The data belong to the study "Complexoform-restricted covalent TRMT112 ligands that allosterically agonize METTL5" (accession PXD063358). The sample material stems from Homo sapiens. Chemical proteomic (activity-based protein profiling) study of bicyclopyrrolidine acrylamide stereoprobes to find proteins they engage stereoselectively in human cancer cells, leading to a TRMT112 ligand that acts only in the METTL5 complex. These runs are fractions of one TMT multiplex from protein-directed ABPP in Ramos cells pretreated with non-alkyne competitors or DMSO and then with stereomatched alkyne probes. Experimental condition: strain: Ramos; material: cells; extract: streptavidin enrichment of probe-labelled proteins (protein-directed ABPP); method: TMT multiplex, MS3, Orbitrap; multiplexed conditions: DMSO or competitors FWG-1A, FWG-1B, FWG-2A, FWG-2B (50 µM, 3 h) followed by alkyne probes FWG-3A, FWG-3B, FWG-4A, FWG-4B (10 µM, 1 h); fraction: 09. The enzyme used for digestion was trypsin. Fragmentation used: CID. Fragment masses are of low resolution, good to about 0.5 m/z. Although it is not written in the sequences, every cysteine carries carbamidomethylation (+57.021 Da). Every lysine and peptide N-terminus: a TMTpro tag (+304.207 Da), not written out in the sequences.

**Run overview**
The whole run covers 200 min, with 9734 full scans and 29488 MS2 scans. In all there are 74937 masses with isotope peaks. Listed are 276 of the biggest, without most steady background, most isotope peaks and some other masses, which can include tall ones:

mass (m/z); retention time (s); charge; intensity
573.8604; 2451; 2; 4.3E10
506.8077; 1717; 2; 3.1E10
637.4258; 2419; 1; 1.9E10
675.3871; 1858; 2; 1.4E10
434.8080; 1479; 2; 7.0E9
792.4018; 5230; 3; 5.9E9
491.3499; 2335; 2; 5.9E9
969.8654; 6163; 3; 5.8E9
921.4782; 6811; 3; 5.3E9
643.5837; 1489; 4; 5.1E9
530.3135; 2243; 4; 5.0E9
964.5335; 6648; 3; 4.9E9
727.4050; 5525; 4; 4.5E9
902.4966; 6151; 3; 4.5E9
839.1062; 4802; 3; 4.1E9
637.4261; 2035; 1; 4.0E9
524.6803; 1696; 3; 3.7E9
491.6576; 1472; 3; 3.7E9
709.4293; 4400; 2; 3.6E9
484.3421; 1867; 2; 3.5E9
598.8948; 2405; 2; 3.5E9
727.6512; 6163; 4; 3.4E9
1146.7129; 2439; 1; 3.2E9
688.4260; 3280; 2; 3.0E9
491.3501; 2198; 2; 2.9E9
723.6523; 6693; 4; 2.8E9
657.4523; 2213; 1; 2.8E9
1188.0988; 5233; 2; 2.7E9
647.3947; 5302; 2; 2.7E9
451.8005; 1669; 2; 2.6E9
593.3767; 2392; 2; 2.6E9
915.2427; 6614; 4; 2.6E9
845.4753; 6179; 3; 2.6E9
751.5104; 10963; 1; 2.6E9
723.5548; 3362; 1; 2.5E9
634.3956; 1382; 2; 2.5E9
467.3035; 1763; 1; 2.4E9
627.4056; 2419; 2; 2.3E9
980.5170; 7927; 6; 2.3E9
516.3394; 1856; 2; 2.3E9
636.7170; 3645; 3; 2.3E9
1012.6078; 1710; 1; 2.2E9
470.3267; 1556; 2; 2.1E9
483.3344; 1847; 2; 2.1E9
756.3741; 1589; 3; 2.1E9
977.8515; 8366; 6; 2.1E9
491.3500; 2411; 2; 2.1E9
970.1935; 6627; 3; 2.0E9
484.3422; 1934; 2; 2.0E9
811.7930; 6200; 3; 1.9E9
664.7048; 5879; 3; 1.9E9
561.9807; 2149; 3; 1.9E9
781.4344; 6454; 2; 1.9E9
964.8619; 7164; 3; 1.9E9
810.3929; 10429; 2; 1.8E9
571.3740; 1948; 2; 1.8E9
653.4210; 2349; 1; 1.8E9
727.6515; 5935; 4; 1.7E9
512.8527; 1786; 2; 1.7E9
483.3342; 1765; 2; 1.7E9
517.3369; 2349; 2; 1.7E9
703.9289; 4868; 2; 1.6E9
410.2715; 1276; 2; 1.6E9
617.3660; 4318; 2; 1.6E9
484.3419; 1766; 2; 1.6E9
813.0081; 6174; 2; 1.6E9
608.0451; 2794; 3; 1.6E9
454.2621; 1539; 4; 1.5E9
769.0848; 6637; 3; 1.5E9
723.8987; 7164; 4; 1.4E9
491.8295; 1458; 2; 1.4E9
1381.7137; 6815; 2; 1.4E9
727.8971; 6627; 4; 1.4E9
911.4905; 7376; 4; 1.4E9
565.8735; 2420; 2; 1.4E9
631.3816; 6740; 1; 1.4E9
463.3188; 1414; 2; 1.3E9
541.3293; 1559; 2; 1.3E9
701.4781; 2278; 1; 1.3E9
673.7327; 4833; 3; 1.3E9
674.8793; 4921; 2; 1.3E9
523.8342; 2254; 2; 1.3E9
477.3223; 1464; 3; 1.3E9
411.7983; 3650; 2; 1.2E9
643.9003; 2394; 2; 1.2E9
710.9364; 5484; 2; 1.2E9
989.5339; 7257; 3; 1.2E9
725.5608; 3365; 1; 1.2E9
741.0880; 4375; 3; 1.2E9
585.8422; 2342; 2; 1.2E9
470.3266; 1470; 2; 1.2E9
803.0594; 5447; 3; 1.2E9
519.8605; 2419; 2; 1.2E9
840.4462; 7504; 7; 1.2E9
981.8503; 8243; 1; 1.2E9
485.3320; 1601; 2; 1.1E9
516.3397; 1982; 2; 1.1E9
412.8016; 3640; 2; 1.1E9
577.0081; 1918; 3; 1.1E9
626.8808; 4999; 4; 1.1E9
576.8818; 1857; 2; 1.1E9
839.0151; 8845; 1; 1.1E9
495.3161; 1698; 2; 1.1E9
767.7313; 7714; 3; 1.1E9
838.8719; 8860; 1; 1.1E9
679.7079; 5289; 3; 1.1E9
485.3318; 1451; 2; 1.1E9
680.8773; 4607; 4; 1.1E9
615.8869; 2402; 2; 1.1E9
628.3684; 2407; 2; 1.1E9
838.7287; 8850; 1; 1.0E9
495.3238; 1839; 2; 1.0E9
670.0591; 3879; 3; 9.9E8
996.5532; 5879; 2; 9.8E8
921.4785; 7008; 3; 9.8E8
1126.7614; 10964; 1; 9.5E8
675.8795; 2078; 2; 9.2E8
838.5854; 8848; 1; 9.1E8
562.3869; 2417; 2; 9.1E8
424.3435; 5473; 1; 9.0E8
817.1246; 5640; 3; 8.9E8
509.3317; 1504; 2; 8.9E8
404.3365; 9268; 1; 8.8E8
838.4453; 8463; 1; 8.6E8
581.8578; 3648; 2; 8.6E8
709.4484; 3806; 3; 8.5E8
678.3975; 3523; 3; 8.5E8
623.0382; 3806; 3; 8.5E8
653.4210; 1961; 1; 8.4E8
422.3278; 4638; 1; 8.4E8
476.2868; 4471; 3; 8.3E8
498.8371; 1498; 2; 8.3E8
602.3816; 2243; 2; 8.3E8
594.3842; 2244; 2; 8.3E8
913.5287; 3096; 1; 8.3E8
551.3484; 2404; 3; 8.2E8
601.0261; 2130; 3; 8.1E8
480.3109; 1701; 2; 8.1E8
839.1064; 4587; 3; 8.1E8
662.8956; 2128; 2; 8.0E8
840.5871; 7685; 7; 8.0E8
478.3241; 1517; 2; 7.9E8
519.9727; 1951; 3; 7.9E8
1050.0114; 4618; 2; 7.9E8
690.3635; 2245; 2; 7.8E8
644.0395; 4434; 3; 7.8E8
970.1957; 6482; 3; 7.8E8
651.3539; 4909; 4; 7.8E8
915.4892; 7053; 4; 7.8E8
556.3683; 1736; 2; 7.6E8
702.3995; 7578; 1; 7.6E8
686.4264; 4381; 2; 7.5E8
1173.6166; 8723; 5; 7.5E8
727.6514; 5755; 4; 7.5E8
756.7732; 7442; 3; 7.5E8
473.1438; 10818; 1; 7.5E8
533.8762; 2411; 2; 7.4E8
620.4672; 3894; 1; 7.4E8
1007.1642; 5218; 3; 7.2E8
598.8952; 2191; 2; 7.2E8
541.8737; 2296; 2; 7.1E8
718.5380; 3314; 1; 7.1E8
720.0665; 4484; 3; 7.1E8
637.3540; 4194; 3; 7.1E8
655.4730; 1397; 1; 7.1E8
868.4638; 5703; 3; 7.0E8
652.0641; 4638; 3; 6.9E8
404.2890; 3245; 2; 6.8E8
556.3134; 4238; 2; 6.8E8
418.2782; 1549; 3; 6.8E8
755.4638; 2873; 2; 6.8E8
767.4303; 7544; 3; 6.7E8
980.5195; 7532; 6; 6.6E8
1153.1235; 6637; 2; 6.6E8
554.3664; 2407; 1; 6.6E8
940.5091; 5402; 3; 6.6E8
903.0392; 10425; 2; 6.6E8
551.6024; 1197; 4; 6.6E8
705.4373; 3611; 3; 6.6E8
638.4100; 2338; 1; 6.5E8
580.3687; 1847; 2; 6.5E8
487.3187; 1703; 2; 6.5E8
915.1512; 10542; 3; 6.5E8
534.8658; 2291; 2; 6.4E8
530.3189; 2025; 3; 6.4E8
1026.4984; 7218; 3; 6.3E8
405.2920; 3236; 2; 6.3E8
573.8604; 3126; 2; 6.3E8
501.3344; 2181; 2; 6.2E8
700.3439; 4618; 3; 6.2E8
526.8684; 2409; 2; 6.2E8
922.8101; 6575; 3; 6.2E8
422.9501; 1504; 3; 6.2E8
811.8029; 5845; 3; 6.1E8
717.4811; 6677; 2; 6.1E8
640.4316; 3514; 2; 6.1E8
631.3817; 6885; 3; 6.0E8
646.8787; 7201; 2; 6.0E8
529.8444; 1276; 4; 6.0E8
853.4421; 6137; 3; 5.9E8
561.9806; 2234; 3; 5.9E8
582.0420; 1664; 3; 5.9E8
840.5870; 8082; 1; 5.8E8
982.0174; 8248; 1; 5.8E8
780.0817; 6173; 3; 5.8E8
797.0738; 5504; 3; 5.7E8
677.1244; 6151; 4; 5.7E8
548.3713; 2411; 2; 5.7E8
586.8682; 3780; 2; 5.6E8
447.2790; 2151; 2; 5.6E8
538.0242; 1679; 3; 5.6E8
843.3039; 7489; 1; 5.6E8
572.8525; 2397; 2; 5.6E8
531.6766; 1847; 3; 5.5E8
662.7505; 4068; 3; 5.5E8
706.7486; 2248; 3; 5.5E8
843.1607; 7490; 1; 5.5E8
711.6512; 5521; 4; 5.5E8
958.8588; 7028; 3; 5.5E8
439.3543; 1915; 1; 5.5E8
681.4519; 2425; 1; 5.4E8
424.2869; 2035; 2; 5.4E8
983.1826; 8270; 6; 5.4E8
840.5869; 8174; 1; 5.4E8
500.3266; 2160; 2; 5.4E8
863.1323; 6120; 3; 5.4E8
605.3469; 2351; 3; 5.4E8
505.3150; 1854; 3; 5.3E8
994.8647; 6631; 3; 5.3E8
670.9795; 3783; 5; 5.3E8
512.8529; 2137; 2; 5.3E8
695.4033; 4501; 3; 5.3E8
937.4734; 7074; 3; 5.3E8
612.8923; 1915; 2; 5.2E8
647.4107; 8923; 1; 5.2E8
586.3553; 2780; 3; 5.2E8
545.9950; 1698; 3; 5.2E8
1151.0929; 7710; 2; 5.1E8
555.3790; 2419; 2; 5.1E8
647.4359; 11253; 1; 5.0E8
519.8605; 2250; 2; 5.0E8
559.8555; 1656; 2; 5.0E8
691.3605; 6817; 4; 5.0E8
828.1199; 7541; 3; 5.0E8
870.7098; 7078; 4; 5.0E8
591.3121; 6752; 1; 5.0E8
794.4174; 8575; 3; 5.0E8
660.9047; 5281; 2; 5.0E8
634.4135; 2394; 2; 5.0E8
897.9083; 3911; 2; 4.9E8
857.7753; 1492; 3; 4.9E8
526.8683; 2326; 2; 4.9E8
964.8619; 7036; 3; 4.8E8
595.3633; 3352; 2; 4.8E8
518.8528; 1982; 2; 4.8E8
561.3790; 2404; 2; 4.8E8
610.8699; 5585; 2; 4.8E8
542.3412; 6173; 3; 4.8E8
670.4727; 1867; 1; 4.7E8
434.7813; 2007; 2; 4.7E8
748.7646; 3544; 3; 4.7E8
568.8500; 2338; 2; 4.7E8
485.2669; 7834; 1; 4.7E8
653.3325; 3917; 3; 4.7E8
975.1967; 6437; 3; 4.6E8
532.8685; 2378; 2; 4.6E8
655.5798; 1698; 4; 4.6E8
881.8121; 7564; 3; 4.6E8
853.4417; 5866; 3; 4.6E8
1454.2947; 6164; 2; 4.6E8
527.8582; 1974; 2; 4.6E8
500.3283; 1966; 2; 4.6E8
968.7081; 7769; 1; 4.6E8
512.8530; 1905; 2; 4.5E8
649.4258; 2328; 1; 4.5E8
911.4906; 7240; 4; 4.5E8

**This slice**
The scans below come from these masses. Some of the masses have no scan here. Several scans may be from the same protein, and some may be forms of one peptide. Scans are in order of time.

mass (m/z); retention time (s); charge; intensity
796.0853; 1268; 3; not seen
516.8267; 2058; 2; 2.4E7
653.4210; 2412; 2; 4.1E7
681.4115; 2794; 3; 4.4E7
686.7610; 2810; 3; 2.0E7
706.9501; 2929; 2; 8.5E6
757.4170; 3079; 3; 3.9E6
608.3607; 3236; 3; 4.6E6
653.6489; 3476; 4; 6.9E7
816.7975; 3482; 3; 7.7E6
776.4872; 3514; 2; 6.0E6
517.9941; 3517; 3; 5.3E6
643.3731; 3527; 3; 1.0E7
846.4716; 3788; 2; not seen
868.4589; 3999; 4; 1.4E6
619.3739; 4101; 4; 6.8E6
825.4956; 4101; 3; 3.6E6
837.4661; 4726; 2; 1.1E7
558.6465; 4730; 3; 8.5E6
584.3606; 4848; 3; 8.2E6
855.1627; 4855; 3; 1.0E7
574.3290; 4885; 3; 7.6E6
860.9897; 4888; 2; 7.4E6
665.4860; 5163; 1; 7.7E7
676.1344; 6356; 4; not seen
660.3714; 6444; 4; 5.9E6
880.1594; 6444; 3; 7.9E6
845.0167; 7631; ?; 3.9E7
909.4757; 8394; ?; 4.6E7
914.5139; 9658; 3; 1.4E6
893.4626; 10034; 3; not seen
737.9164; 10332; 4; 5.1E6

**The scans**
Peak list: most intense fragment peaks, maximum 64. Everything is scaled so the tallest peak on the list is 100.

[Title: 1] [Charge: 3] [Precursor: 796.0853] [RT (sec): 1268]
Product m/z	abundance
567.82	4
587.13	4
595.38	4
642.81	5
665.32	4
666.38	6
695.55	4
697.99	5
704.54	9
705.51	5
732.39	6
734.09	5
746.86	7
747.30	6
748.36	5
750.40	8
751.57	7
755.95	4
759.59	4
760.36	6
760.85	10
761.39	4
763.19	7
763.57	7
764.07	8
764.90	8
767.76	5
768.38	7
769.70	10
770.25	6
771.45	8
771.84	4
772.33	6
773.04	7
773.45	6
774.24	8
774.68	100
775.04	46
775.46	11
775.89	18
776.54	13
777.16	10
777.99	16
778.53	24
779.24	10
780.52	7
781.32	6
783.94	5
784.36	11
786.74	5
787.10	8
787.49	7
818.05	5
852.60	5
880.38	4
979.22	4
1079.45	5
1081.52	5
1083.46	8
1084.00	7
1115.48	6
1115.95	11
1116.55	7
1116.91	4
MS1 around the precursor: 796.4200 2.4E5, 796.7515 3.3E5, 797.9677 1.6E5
First choice: M(ox)AAAGGTVSGPSSACKPGR, 90%
Protein: E3 ubiquitin-protein ligase HECTD1 (HECTD1, Q9ULT8)
Fragment matches: b4 at 665.32, y11++ at 704.54, b7 at 880.38

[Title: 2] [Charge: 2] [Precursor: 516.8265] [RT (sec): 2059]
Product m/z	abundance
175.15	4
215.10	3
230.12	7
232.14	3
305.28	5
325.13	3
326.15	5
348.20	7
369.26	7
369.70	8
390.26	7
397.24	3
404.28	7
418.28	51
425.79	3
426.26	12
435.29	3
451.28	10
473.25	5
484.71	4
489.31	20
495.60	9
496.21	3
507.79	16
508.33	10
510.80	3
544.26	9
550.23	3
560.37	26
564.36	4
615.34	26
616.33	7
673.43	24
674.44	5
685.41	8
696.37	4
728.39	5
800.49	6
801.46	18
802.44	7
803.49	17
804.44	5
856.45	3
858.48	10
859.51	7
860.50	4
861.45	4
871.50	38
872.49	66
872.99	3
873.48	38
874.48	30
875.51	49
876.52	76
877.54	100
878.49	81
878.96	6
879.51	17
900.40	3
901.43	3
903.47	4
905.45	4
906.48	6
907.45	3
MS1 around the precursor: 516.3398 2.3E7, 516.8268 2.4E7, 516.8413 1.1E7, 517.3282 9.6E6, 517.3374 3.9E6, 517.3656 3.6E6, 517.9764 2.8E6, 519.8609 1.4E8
First choice: LAALQGR, 99%
Protein: Cytoskeleton-associated protein 4 (CKAP4, Q07065) (or a close relative)
Fragment matches: y1 at 175.15, y2-NH3 at 215.10, y2 at 232.14, a1 at 390.26, b1 at 418.28, y4 at 473.25, b2 at 489.31, precursor-H2O++ at 507.79, y5 at 544.26, b3 at 560.37, y6 at 615.34, y6 13C at 616.33, b4 at 673.43, b4 13C at 674.44, b5 at 801.46, b5 13C at 802.44, b6 at 858.48

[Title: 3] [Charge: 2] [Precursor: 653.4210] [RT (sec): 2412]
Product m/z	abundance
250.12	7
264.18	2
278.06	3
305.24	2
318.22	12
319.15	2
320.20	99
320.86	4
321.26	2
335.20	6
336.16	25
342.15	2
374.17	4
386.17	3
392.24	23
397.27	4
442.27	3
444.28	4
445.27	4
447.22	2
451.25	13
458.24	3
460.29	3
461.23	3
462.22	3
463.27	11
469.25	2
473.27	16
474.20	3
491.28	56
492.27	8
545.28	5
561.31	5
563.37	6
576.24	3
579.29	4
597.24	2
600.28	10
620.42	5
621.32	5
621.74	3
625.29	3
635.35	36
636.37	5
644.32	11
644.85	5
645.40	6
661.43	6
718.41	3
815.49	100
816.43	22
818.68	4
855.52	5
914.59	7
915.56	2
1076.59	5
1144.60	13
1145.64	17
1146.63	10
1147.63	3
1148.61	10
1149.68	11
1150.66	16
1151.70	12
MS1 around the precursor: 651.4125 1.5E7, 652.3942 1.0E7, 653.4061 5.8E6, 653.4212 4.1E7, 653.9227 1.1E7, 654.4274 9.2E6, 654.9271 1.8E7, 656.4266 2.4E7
First choice: SVPGPLK, 95%
Protein: Serine/threonine-protein kinase 4 (STK4, Q13043)
Fragment matches: b1 at 392.24, y1 at 451.25, a2 at 463.27, b2-H2O at 473.27, b2-H2O 13C at 474.20, b2 at 491.28, b2 13C at 492.27, y3 at 661.43, y4 at 718.41, y5 at 815.49, y5 13C at 816.43, b6 at 855.52, y6 at 914.59, y6 13C at 915.56

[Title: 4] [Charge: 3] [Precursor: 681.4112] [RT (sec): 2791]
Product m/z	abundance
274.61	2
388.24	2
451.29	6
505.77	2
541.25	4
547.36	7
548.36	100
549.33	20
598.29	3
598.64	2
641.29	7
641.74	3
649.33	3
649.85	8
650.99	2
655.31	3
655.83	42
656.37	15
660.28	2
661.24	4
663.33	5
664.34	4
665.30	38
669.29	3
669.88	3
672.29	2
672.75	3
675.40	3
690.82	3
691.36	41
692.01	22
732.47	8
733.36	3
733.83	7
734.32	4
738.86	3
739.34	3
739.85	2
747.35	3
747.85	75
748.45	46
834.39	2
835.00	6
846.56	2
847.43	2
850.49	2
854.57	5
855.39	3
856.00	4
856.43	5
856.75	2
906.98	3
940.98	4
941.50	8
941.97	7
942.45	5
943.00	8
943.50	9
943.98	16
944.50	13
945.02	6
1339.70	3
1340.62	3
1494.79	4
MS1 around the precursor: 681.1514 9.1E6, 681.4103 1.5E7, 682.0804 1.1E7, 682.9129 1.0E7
First choice: KICANDAIPK, 99%
Protein: Translation machinery-associated protein 16 (TMA16, Q96EY4)
Fragment matches: y1 at 451.29, b3++ at 505.77, y2 at 548.36, y2 13C at 549.33, b5++ at 598.29, b6++ at 655.83, b7++ at 691.36, y4 at 732.47, y4 13C at 733.36, b8++ at 747.85, y5 at 847.43, b2 at 850.49, y6-H2O at 943.50, y6-NH3 at 944.50, b8 at 1494.79

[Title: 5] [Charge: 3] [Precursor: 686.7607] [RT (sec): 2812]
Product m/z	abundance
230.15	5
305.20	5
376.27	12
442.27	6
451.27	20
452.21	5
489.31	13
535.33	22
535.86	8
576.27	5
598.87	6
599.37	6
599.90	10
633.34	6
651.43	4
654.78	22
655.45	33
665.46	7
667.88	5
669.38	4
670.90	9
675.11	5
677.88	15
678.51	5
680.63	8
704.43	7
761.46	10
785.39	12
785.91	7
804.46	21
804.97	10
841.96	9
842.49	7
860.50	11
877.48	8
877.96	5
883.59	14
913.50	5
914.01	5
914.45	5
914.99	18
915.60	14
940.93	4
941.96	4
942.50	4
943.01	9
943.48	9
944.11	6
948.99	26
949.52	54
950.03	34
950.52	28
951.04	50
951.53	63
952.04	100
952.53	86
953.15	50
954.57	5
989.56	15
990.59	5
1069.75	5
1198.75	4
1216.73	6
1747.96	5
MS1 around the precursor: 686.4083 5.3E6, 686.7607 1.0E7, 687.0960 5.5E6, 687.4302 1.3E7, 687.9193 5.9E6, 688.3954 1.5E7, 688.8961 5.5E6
First choice: ALSQGVESVKK, 99%
Protein: Mitochondrial import inner membrane translocase subunit TIM44 (TIMM44, O43615)
Fragment matches: b1 at 376.27, y2++ at 442.27, y1 at 451.27, y1 13C at 452.21, b2 at 489.31, y4++ at 535.33, b3 at 576.27, y5++ at 599.90, y7++ at 677.88, b4 at 704.43, b5 at 761.46, y9++ at 785.39, b10++ at 804.46, y10++ at 841.96, b6 at 860.50, y2 at 883.59, b7 at 989.56, b7 13C at 990.59, y4 at 1069.75, y5 at 1198.75

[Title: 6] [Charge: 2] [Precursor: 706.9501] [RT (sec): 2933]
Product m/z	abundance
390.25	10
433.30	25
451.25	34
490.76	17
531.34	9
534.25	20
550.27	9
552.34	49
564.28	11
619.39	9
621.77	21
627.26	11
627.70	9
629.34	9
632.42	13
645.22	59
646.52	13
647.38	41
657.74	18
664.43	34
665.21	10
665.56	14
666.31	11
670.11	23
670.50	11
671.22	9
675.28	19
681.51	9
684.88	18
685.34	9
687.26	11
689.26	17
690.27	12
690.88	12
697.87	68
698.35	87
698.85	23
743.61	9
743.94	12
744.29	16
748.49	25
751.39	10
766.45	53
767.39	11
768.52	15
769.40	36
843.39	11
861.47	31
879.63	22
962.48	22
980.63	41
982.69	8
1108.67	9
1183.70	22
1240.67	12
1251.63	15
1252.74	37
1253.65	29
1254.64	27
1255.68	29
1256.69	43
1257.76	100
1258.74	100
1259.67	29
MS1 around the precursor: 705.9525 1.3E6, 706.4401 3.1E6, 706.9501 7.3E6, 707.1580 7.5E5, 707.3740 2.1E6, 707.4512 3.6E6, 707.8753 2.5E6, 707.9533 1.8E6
First choice: QTITLTK, 99%
Protein: Protein strawberry notch homolog 1 (SBNO1, A3KN83)
Fragment matches: b1 or y1-H2O at 433.30, y1 at 451.25, y6++ at 490.76, b2 at 534.25, y2 at 552.34, a3 at 619.39, b3-H2O at 629.34, b3 at 647.38, precursor-H2O++ at 698.35, b4 or y4-H2O at 748.49, y4 at 766.45, y4 13C at 767.39, b5 at 861.47, y5 at 879.63, b6 at 962.48, y6 at 980.63

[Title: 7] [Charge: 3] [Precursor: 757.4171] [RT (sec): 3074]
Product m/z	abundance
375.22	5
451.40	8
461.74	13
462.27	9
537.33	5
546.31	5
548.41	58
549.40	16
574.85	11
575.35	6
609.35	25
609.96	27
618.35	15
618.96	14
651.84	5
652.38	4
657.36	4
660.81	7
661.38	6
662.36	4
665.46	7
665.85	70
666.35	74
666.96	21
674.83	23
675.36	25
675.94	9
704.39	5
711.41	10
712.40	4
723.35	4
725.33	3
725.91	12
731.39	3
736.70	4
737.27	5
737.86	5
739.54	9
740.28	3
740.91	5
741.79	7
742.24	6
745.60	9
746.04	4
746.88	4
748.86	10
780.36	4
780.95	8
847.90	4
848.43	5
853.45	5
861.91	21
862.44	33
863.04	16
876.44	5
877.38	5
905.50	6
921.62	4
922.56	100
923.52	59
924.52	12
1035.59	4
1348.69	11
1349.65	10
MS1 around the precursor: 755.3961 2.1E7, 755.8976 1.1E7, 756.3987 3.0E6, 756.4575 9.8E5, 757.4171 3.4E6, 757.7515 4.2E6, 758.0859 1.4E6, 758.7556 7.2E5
First choice: GYHTLSQGSLPNYPK, 99%
Protein: tRNA (cytosine(34)-C(5))-methyltransferase, mitochondrial (NSUN3, Q9H649)
Fragment matches: y1 at 451.40, y5++ at 461.74, b7++ at 546.31, y2 at 548.41, y2 13C at 549.40, b8++ at 574.85, b9-H2O++ at 609.35, b9++ at 618.35, b10-H2O++ at 665.85, b10++ at 674.83, y3 at 711.41, y3 13C at 712.40, b11++ at 723.35, b12++ at 780.36, b13++ at 862.44, b5 at 876.44, y5-NH3 at 905.50, y5 at 922.56, y5 13C at 923.52, y6 at 1035.59, b10 at 1348.69, b10 13C at 1349.65

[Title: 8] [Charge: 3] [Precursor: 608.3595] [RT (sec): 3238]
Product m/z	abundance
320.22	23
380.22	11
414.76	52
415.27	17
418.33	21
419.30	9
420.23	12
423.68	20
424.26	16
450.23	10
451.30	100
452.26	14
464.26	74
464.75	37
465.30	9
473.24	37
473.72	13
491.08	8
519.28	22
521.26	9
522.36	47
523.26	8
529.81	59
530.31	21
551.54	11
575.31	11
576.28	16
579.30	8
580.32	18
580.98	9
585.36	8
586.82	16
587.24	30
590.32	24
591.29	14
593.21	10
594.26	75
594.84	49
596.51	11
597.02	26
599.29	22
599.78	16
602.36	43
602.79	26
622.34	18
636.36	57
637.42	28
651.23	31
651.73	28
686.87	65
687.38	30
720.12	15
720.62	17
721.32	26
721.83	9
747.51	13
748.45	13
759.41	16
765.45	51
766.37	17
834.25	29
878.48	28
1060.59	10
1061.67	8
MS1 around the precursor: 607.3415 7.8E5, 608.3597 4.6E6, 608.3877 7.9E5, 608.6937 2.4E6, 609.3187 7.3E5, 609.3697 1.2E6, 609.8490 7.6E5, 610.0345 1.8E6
First choice: FVAHSVLENAK, 99%
Protein: TNF receptor-associated factor 5 (TRAF5, O00463)
Fragment matches: b4++ at 380.22, b5-H2O++ at 414.76, b5++ at 423.68, y1 at 451.30, b6-H2O++ at 464.26, b6++ at 473.24, y2 at 522.36, y2 13C at 523.26, b7++ at 529.81, b8-H2O++ at 585.36, b8++ or a3 at 594.26, precursor-H2O+++ at 602.36, b3 at 622.34, y3 at 636.36, y3 13C at 637.42, b9++ at 651.23, b10++ at 687.38, b4 at 759.41, y4 at 765.45, y4 13C at 766.37, y5 at 878.48

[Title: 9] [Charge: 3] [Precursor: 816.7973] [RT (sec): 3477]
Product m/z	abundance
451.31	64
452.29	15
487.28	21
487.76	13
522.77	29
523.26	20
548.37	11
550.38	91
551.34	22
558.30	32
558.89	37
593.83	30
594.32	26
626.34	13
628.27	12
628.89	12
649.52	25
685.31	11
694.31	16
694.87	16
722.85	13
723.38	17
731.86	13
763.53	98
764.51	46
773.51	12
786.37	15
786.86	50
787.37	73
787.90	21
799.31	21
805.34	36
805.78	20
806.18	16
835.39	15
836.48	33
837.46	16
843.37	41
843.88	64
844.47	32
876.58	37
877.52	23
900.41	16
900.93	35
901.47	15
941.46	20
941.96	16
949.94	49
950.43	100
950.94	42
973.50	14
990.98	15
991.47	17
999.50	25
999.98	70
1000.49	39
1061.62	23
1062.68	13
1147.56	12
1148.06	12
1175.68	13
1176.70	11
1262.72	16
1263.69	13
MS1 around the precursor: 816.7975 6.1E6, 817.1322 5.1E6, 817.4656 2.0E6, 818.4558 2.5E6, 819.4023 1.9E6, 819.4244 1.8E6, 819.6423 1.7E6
First choice: GYTPLHAAASNGQINVVK, 99%
Protein: Serine/threonine-protein phosphatase 6 regulatory ankyrin repeat subunit B (ANKRD44, Q8N8A2)
Fragment matches: y1 at 451.31, y1 13C at 452.29, b6++ at 487.28, b7++ at 522.77, y2 at 550.38, y2 13C at 551.34, b8++ at 558.30, b9++ at 593.83, b3 at 626.34, y3 at 649.52, b12++ at 722.85, b4 at 723.38, y4 at 763.53, y4 13C at 764.51, b13++ at 787.37, b5 at 836.48, b5 13C at 837.46, b14++ at 843.88, y5 at 876.58, y5 13C at 877.52, b15++ at 900.93, b16++ at 950.43, b6 at 973.50, b17++ at 999.98, y7 at 1061.62, y7 13C at 1062.68, y8 at 1175.68, y8 13C at 1176.70, y9 at 1262.72, y9 13C at 1263.69

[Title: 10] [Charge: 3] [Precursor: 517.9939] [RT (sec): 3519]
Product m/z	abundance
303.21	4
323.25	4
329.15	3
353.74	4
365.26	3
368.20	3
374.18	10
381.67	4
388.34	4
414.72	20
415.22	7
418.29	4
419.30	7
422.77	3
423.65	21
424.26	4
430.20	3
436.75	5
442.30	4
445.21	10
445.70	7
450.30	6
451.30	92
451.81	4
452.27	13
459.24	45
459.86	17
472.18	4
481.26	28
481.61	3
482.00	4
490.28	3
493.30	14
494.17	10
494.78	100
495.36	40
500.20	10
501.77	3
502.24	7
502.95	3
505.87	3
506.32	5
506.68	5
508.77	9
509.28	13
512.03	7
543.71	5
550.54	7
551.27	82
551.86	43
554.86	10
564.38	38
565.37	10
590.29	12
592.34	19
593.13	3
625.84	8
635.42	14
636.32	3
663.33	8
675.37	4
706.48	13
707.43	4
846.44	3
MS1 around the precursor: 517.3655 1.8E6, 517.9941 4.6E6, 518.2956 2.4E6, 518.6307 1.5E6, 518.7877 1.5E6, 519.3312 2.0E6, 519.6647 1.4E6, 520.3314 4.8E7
First choice: VNQTVAALK, 99%
Protein: Ribonuclease H2 subunit B (RNASEH2B, Q5TBB1)
Fragment matches: y4++ at 353.74, b4++ at 374.18, b5-H2O++ at 414.72, b5++ at 423.65, y1 at 451.30, b6++ at 459.24, a2 at 490.28, b7++ at 494.78, b2-H2O at 500.20, y7-H2O++ at 508.77, b8++ at 551.27, y2 at 564.38, y2 13C at 565.37, y3 at 635.42, y3 13C at 636.32, y4 at 706.48, y4 13C at 707.43, b5 at 846.44

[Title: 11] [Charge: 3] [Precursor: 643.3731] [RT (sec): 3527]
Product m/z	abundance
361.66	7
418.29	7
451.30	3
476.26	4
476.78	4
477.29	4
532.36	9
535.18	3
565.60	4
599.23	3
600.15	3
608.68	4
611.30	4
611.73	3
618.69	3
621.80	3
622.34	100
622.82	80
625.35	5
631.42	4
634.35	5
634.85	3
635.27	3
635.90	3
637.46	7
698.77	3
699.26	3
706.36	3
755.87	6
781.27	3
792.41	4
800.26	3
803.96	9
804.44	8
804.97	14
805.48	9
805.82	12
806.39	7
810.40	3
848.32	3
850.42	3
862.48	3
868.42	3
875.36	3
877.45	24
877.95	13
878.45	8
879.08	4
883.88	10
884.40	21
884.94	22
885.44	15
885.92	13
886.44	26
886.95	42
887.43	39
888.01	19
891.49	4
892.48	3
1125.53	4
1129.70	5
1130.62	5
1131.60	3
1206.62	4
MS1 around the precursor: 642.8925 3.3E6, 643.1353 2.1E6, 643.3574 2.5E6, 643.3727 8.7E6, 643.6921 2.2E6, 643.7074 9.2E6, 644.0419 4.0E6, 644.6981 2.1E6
First choice: INPYVLSDKDR, 90%
Protein: Leucyl-cystinyl aminopeptidase (LNPEP, Q9UIQ6)
Fragment matches: b1 at 418.29, b2 at 532.36, y10++ at 755.87, b4 at 792.41, b10++ at 877.45, b5 at 891.49, b5 13C at 892.48, b8 at 1206.62

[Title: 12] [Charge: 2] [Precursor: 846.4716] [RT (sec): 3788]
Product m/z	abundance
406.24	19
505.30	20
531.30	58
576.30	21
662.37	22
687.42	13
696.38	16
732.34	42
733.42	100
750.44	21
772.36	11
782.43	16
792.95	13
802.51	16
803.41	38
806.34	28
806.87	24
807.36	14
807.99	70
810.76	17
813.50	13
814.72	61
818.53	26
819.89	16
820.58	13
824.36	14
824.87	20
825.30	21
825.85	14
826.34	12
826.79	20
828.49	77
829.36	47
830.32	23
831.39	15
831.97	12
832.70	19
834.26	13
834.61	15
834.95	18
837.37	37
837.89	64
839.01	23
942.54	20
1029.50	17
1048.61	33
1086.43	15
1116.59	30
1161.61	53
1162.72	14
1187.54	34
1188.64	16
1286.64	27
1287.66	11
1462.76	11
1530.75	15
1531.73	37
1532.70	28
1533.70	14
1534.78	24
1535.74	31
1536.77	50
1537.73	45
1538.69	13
First choice: TVASSLGQIPMQR, 99%
Protein: Zinc finger protein 346 (ZNF346, Q9UL40)
Fragment matches: b1 at 406.24, b2 at 505.30, y4 at 531.30, b3 at 576.30, b5-H2O at 732.34, b5 at 750.44, y6 at 772.36, y7 at 829.36, y7 13C at 830.32, precursor-H2O++ at 837.89, y8 at 942.54, y9 at 1029.50, b8 at 1048.61, y10 at 1116.59, b9 at 1161.61, b9 13C at 1162.72, y11 at 1187.54, y11 13C at 1188.64, y12 at 1286.64, y12 13C at 1287.66

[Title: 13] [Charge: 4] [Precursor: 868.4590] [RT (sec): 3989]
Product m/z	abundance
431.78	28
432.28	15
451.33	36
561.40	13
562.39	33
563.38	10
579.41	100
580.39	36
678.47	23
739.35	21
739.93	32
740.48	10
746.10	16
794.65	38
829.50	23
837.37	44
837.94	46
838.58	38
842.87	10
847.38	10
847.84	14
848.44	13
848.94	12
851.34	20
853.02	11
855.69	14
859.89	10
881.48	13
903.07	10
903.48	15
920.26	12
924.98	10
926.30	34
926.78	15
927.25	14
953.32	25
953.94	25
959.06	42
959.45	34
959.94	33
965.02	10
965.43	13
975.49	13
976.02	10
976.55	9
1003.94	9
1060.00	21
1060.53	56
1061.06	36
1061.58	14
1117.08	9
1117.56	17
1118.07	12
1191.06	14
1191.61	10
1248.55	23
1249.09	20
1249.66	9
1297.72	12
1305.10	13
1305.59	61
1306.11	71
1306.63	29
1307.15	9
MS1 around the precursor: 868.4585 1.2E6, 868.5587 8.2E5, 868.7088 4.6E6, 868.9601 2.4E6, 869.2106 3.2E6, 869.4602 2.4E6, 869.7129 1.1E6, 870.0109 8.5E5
First choice: LAPASNM(ox)TSQRPVSSTGINFDNPSVQK, 99%
Protein: Nuclear receptor coactivator 5 (NCOA5, Q9HCD5)
Fragment matches: y5++ at 431.78, y1 at 451.33, y2-H2O at 561.40, y2 at 579.41, y2 13C at 580.39, y3 at 678.47, b13++ at 837.94, b15++ at 924.98, b16++ at 975.49, b17++ at 1003.94, b18++ at 1060.53, b19++ at 1117.56, b20++ at 1191.06, b21++ at 1248.55, b22++ at 1305.59

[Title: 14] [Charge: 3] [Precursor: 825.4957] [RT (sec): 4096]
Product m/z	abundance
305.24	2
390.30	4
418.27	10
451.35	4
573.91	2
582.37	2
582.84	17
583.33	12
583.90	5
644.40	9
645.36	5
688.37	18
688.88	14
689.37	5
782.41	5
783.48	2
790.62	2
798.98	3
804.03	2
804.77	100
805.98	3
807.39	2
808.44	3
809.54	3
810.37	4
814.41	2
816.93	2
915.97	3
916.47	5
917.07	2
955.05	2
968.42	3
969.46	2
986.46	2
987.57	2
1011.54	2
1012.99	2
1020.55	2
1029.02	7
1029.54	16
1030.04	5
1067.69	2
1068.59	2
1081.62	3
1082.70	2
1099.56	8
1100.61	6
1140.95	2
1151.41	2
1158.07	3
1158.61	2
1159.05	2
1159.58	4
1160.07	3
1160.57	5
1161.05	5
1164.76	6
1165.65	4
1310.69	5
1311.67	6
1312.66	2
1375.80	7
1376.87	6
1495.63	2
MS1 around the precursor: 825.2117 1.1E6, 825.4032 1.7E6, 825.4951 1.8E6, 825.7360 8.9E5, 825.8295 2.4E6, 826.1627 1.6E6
First choice: LPEPSASLPNPPSKK, 99%
Protein: Ribonuclease H2 subunit B (RNASEH2B, Q5TBB1)
Fragment matches: a1 at 390.30, b1 at 418.27, y1 at 451.35, y5++ at 582.84, b3 at 644.40, b3 13C at 645.36, y7++ at 688.37, b5-H2O at 810.37, y12++ at 915.97, b7 at 986.46, y14++ at 1029.54, y4 at 1067.69, b8-H2O at 1081.62, b8-H2O 13C at 1082.70, b8 at 1099.56, b8 13C at 1100.61, y5 at 1164.76, y5 13C at 1165.65, b10 at 1310.69, y7 at 1375.80, y7 13C at 1376.87

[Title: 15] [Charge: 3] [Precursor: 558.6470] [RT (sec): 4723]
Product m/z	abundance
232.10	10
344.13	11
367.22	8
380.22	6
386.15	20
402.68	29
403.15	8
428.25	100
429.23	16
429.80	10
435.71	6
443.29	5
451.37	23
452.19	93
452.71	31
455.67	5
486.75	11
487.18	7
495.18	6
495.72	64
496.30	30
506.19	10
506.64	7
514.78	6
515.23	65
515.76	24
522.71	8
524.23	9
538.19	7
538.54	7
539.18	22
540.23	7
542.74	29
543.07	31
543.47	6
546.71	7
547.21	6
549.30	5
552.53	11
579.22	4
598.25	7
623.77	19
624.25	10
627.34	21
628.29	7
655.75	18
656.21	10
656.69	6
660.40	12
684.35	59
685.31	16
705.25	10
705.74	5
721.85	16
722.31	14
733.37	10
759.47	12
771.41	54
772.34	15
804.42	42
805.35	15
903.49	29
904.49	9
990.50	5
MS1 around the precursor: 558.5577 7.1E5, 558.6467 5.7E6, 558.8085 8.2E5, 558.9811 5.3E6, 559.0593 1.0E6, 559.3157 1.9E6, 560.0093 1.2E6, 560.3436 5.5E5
First choice: LWEAVSGAQPVGR, 99%
Protein: Zinc finger protein 346 (ZNF346, Q9UL40)
Fragment matches: y2 at 232.10, y8++ at 386.15, y4 at 428.25, y4 13C at 429.23, y9++ at 435.71, b6-H2O++ at 486.75, b6++ at 495.72, b7-H2O++ at 515.23, b7++ at 524.23, b9++ at 623.77, y6 at 627.34, y6 13C at 628.29, y7 at 684.35, y7 13C at 685.31, b11++ at 721.85, b3 at 733.37, y8 at 771.41, y8 13C at 772.34, b4 at 804.42, b4 13C at 805.35, b5 at 903.49, b5 13C at 904.49, b6 at 990.50

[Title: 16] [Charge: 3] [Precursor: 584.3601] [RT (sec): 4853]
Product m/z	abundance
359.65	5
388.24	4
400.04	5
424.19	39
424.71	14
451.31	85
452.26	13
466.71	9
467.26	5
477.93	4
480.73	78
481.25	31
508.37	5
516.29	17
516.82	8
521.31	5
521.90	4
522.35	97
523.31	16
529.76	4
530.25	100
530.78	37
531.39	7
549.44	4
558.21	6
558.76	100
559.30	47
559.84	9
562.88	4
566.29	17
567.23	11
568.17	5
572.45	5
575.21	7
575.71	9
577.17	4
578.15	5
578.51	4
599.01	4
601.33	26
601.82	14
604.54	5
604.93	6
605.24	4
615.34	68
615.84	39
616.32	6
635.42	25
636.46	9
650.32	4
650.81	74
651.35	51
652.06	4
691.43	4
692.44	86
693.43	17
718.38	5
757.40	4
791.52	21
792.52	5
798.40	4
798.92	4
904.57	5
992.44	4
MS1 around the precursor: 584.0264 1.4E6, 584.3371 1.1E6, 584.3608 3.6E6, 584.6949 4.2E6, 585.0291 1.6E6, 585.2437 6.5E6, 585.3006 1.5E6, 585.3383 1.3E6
First choice: LYHELVGLAK, 99%
Protein: Rho GTPase-activating protein 45 (ARHGAP45, Q92619)
Fragment matches: b4++ at 424.19, y1 at 451.31, y1 13C at 452.26, b5++ at 480.73, y2 at 522.35, y2 13C at 523.31, b6++ at 530.25, b7++ at 558.76, b8++ at 615.34, y3 at 635.42, y3 13C at 636.46, b9++ at 650.81, y4 at 692.44, y4 13C at 693.43, b3 at 718.38, y5 at 791.52, y5 13C at 792.52, y6 at 904.57

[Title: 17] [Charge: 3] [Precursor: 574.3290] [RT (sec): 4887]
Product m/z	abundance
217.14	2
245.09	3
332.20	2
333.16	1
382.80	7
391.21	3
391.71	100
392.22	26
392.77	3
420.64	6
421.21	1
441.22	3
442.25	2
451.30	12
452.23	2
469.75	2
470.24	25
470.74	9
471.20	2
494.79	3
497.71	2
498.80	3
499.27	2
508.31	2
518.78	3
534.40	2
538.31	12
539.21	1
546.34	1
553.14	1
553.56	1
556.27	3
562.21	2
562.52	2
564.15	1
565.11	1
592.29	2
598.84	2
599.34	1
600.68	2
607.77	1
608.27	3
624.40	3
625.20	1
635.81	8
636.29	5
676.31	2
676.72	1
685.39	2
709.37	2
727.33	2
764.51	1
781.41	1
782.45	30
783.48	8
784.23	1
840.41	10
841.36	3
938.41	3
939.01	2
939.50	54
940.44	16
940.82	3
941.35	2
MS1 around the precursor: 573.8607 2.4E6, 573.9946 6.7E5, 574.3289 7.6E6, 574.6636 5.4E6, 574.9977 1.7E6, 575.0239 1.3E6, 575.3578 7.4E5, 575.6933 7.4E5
First choice: YGSDIVPFSK, 99%
Protein: X-ray repair cross-complementing protein 5 (XRCC5, P13010)
Fragment matches: y4++ at 391.71, b5++ at 420.64, y5++ at 441.22, y1 at 451.30, y1 13C at 452.23, b6++ at 470.24, b7++ at 518.78, y2 at 538.31, y2 13C at 539.21, b8++ at 592.29, b9++ at 635.81, b4 at 727.33, y4 at 782.45, y4 13C at 783.48, b5 at 840.41, b5 13C at 841.36, b6 at 939.50, b6 13C at 940.44

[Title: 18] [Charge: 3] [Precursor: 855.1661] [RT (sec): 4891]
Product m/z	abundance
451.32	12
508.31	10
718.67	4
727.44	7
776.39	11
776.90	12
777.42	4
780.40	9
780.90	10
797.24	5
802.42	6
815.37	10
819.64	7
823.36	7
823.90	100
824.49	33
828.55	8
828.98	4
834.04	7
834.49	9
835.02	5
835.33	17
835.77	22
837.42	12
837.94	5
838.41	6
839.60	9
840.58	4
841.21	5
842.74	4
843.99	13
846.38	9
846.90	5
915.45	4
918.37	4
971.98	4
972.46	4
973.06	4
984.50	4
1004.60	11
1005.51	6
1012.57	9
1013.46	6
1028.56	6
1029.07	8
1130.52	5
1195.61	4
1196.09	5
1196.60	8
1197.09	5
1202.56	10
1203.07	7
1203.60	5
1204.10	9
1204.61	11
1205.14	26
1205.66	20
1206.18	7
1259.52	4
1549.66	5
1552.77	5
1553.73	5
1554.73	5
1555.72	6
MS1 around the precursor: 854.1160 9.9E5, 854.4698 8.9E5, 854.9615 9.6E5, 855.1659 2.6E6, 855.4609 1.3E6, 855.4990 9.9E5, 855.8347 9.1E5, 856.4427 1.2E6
First choice: SGILTLDKDYNNIGK, 90%
Protein: Protein strawberry notch homolog 1 (SBNO1, A3KN83)
Fragment matches: y1 at 451.32, y2 at 508.31, b9++ at 776.90, y8++ at 780.90, y9-H2O++ at 828.98, y9++ at 837.94, b12++ at 971.98, b7 at 1004.60, b7 13C at 1005.51, y6 at 1012.57, y6 13C at 1013.46, b13++ at 1029.07

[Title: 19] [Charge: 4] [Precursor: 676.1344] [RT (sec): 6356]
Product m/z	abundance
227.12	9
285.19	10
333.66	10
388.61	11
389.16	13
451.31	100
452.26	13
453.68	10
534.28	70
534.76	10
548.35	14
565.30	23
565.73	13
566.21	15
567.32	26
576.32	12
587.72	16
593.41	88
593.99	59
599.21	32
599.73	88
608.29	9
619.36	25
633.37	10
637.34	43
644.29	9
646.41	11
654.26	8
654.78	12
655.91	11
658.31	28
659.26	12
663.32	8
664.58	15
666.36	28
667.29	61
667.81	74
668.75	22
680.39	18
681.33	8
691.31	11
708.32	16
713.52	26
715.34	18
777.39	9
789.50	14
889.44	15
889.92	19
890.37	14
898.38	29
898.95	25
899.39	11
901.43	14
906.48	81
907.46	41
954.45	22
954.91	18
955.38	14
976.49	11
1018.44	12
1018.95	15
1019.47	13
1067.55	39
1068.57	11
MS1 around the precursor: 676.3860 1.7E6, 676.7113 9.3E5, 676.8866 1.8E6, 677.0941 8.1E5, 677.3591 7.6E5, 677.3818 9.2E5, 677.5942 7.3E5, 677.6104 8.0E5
First choice: VYLPEPPFPHAELIQTNK, 99%
Protein: Integrator complex subunit 9 (INTS9, Q9NV88)
Fragment matches: y3++ at 333.66, y1 at 451.31, y1 13C at 452.26, y2 at 565.30, b2 at 567.32, y13+++ at 599.73, b3-NH3 at 663.32, y3 at 666.36, b3 at 680.39, b3 13C at 681.33, y13++ at 898.95, b5 at 906.48, b15++ at 1018.44

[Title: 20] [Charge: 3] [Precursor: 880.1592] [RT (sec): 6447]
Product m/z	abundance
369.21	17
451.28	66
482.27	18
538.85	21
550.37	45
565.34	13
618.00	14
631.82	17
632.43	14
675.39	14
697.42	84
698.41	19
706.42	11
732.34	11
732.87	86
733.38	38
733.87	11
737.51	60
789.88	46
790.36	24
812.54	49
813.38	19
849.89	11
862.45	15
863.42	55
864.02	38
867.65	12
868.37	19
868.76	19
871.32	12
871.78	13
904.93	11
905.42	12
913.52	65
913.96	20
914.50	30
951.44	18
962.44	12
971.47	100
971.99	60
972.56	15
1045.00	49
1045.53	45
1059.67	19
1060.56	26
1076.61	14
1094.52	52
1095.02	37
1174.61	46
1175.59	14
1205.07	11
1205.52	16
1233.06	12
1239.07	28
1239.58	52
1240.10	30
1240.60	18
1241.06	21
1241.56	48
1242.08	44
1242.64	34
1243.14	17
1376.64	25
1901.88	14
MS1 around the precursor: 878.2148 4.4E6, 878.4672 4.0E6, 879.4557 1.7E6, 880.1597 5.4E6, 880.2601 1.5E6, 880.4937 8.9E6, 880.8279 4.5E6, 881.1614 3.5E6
First choice: KPELWSDNFTDFVK, 99%
Protein: Serine/threonine-protein kinase 4 (STK4, Q13043)
Fragment matches: b1++ at 369.21, y1 at 451.28, b3++ at 482.27, b4++ at 538.85, y2 at 550.37, b5++ at 631.82, b6++ at 675.39, y3 at 697.42, y3 13C at 698.41, b7++ at 732.87, b1 at 737.51, b8++ at 789.88, y4 at 812.54, y4 13C at 813.38, b9++ at 863.42, b10-H2O++ at 904.93, y5 at 913.52, b10++ at 913.96, y13++ at 951.44, b11-H2O++ at 962.44, b11++ at 971.47, b12++ at 1045.00, b4-NH3 at 1059.67, y6 at 1060.56, b4 at 1076.61, b13++ at 1094.52, y7 at 1174.61, y7 13C at 1175.59, y9 at 1376.64, y13 at 1901.88

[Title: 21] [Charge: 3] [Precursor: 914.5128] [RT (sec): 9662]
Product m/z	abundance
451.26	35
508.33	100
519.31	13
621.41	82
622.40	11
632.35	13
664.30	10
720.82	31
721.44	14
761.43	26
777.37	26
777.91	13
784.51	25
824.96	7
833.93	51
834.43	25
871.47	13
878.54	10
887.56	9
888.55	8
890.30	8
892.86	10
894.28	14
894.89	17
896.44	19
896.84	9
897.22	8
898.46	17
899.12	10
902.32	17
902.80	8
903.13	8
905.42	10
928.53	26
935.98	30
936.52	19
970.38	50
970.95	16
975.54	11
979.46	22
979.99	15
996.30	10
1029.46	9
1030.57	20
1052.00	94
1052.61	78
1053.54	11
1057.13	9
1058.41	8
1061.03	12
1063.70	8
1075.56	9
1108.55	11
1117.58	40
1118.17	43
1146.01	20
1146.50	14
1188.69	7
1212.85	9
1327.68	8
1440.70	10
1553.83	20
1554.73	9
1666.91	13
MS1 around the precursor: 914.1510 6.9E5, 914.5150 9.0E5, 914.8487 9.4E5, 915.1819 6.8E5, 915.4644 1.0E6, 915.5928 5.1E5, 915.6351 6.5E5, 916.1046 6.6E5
First choice: TLLEGPDPAELLLM(ox)GSYLGK, 99%
Protein: Nuclear envelope pore membrane protein POM 121C (POM121C, A8CG34) (or a close relative)
Fragment matches: y1 at 451.26, y2 at 508.33, b2 at 519.31, y3 at 621.41, y3 13C at 622.40, b3 at 632.35, b10++ at 664.30, b11++ at 720.82, b4 at 761.43, b12++ at 777.37, y4 at 784.51, b13-H2O++ at 824.96, b13++ at 833.93, y5 at 871.47, a6 at 887.56, b14-H2O++ or b6-NH3 at 898.46, y6 at 928.53, b15++ at 935.98, b16-H2O++ at 970.38, b16++ at 979.46, b7 at 1030.57, b17-H2O++ at 1052.00, b17++ at 1061.03, y7 at 1075.56, b18-H2O++ at 1108.55, b18++ at 1117.58, b19++ at 1146.01, y8 at 1188.69, b10 at 1327.68, b11 at 1440.70, b12 at 1553.83, b12 13C at 1554.73, b13 at 1666.91

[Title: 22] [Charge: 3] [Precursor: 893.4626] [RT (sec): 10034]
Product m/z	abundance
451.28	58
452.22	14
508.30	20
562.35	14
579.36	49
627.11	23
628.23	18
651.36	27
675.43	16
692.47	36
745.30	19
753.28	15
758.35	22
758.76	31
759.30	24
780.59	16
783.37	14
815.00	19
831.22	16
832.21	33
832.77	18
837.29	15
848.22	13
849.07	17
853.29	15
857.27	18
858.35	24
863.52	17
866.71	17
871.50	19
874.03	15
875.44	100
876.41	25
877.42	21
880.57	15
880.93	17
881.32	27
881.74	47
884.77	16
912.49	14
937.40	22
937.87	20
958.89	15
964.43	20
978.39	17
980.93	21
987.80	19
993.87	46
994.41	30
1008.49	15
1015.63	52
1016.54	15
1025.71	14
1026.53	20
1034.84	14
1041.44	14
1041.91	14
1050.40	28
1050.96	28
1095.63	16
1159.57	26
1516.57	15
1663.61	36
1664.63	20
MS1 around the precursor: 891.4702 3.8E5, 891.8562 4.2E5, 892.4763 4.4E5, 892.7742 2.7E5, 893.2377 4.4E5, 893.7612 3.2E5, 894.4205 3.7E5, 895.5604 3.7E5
First choice: DM(ox)WPDDSYWFPLLLQK, 90%
Protein: Oxidized purine nucleoside triphosphate hydrolase (NUDT1, P36639)
Fragment matches: y1 at 451.28, y1 13C at 452.22, y6++ at 508.30, y2-NH3 at 562.35, y2 at 579.36, y3 at 692.47, b3 at 753.28, b9++ at 758.76, b10++ at 832.21, b11++ at 881.32, b12++ at 937.87, b13++ at 993.87, y6 at 1015.63, y6 13C at 1016.54, b14-H2O++ at 1041.44, b14++ at 1050.96, b9 at 1516.57, b10 at 1663.61, b10 13C at 1664.63

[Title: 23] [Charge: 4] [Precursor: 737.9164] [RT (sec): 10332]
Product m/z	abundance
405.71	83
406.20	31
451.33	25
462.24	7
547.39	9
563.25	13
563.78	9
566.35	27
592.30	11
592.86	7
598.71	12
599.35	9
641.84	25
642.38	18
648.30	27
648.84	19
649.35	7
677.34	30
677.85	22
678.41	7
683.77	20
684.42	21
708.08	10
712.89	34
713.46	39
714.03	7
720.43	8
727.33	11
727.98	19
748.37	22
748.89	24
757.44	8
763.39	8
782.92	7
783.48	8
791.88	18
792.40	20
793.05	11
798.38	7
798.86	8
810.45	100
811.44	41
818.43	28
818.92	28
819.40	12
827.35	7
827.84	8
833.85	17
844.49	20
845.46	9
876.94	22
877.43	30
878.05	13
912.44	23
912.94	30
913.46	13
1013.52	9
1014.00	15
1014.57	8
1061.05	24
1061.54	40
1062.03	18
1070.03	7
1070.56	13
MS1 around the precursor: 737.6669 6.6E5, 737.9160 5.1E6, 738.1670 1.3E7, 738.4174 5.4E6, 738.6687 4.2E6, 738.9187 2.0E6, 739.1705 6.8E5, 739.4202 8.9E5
First choice: IEPLSPELVAAASAVADSLPFDK, 99%
Protein: Small ribosomal subunit protein mS31 (MRPS31, Q92665)
Fragment matches: y4++ at 405.71, y1 at 451.33, y5++ at 462.24, b2 at 547.39, y2 at 566.35, b11++ at 712.89, y3 at 713.46, y11++ at 727.33, b12++ at 748.37, b4 at 757.44, y12++ at 763.39, b13-H2O++ at 782.92, b13++ at 791.88, y13++ at 798.38, y4 at 810.45, y4 13C at 811.44, b5 at 844.49, b5 13C at 845.46, b15++ at 876.94, b16++ at 912.44, b18++ at 1013.52, b19++ at 1070.03

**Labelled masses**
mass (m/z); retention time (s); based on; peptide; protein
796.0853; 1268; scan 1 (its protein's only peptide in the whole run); M(ox)AAAGGTVSGPSSACKPGR; HECTD1 (rests on one peptide)
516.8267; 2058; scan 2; LAALQGR; CKAP4 (or a close relative)
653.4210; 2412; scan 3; SVPGPLK; STK4
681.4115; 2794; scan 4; KICANDAIPK; TMA16
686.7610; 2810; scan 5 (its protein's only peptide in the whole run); ALSQGVESVKK; TIMM44 (rests on one peptide)
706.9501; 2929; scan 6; QTITLTK; SBNO1
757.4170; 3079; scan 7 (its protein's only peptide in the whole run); GYHTLSQGSLPNYPK; NSUN3 (rests on one peptide)
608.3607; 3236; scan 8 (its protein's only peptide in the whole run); FVAHSVLENAK; TRAF5 (rests on one peptide)
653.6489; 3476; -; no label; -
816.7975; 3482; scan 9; GYTPLHAAASNGQINVVK; ANKRD44
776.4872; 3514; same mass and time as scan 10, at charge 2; VNQTVAALK; RNASEH2B
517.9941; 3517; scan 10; VNQTVAALK; RNASEH2B
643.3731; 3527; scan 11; INPYVLSDKDR; LNPEP
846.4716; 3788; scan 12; TVASSLGQIPMQR; ZNF346
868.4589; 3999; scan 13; LAPASNM(ox)TSQRPVSSTGINFDNPSVQK; NCOA5
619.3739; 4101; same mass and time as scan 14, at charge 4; LPEPSASLPNPPSKK; RNASEH2B
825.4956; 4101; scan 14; LPEPSASLPNPPSKK; RNASEH2B
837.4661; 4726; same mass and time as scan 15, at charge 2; LWEAVSGAQPVGR; ZNF346
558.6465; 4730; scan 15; LWEAVSGAQPVGR; ZNF346
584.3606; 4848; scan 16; LYHELVGLAK; ARHGAP45
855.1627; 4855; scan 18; SGILTLDKDYNNIGK; SBNO1
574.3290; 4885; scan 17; YGSDIVPFSK; XRCC5
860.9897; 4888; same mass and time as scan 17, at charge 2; YGSDIVPFSK; XRCC5
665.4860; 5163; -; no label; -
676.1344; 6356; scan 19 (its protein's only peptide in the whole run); VYLPEPPFPHAELIQTNK; INTS9 (rests on one peptide)
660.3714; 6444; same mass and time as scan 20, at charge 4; KPELWSDNFTDFVK; STK4
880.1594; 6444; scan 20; KPELWSDNFTDFVK; STK4
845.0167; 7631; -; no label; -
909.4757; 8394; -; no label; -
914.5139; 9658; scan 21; TLLEGPDPAELLLM(ox)GSYLGK; POM121C (or a close relative)
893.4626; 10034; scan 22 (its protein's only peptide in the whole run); DM(ox)WPDDSYWFPLLLQK; NUDT1 (rests on one peptide)
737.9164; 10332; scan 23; IEPLSPELVAAASAVADSLPFDK; MRPS31

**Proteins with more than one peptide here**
- Scans 3 and 20: 2 peptides of Serine/threonine-protein kinase 4 (STK4, Q13043). These scans cover residues 246-259 and 414-420 of its 487 residues.
- Scans 6 and 18: 2 peptides of Protein strawberry notch homolog 1 (SBNO1, A3KN83). These scans cover residues 116-122 and 1091-1105 of its 1393 residues.
- Scans 10 and 14: 2 peptides of Ribonuclease H2 subunit B (RNASEH2B, Q5TBB1). These scans cover residues 171-179 and 234-248 of its 312 residues.
- Scans 12 and 15: 2 peptides of Zinc finger protein 346 (ZNF346, Q9UL40). These scans cover residues 44-56 and 270-282 of its 294 residues.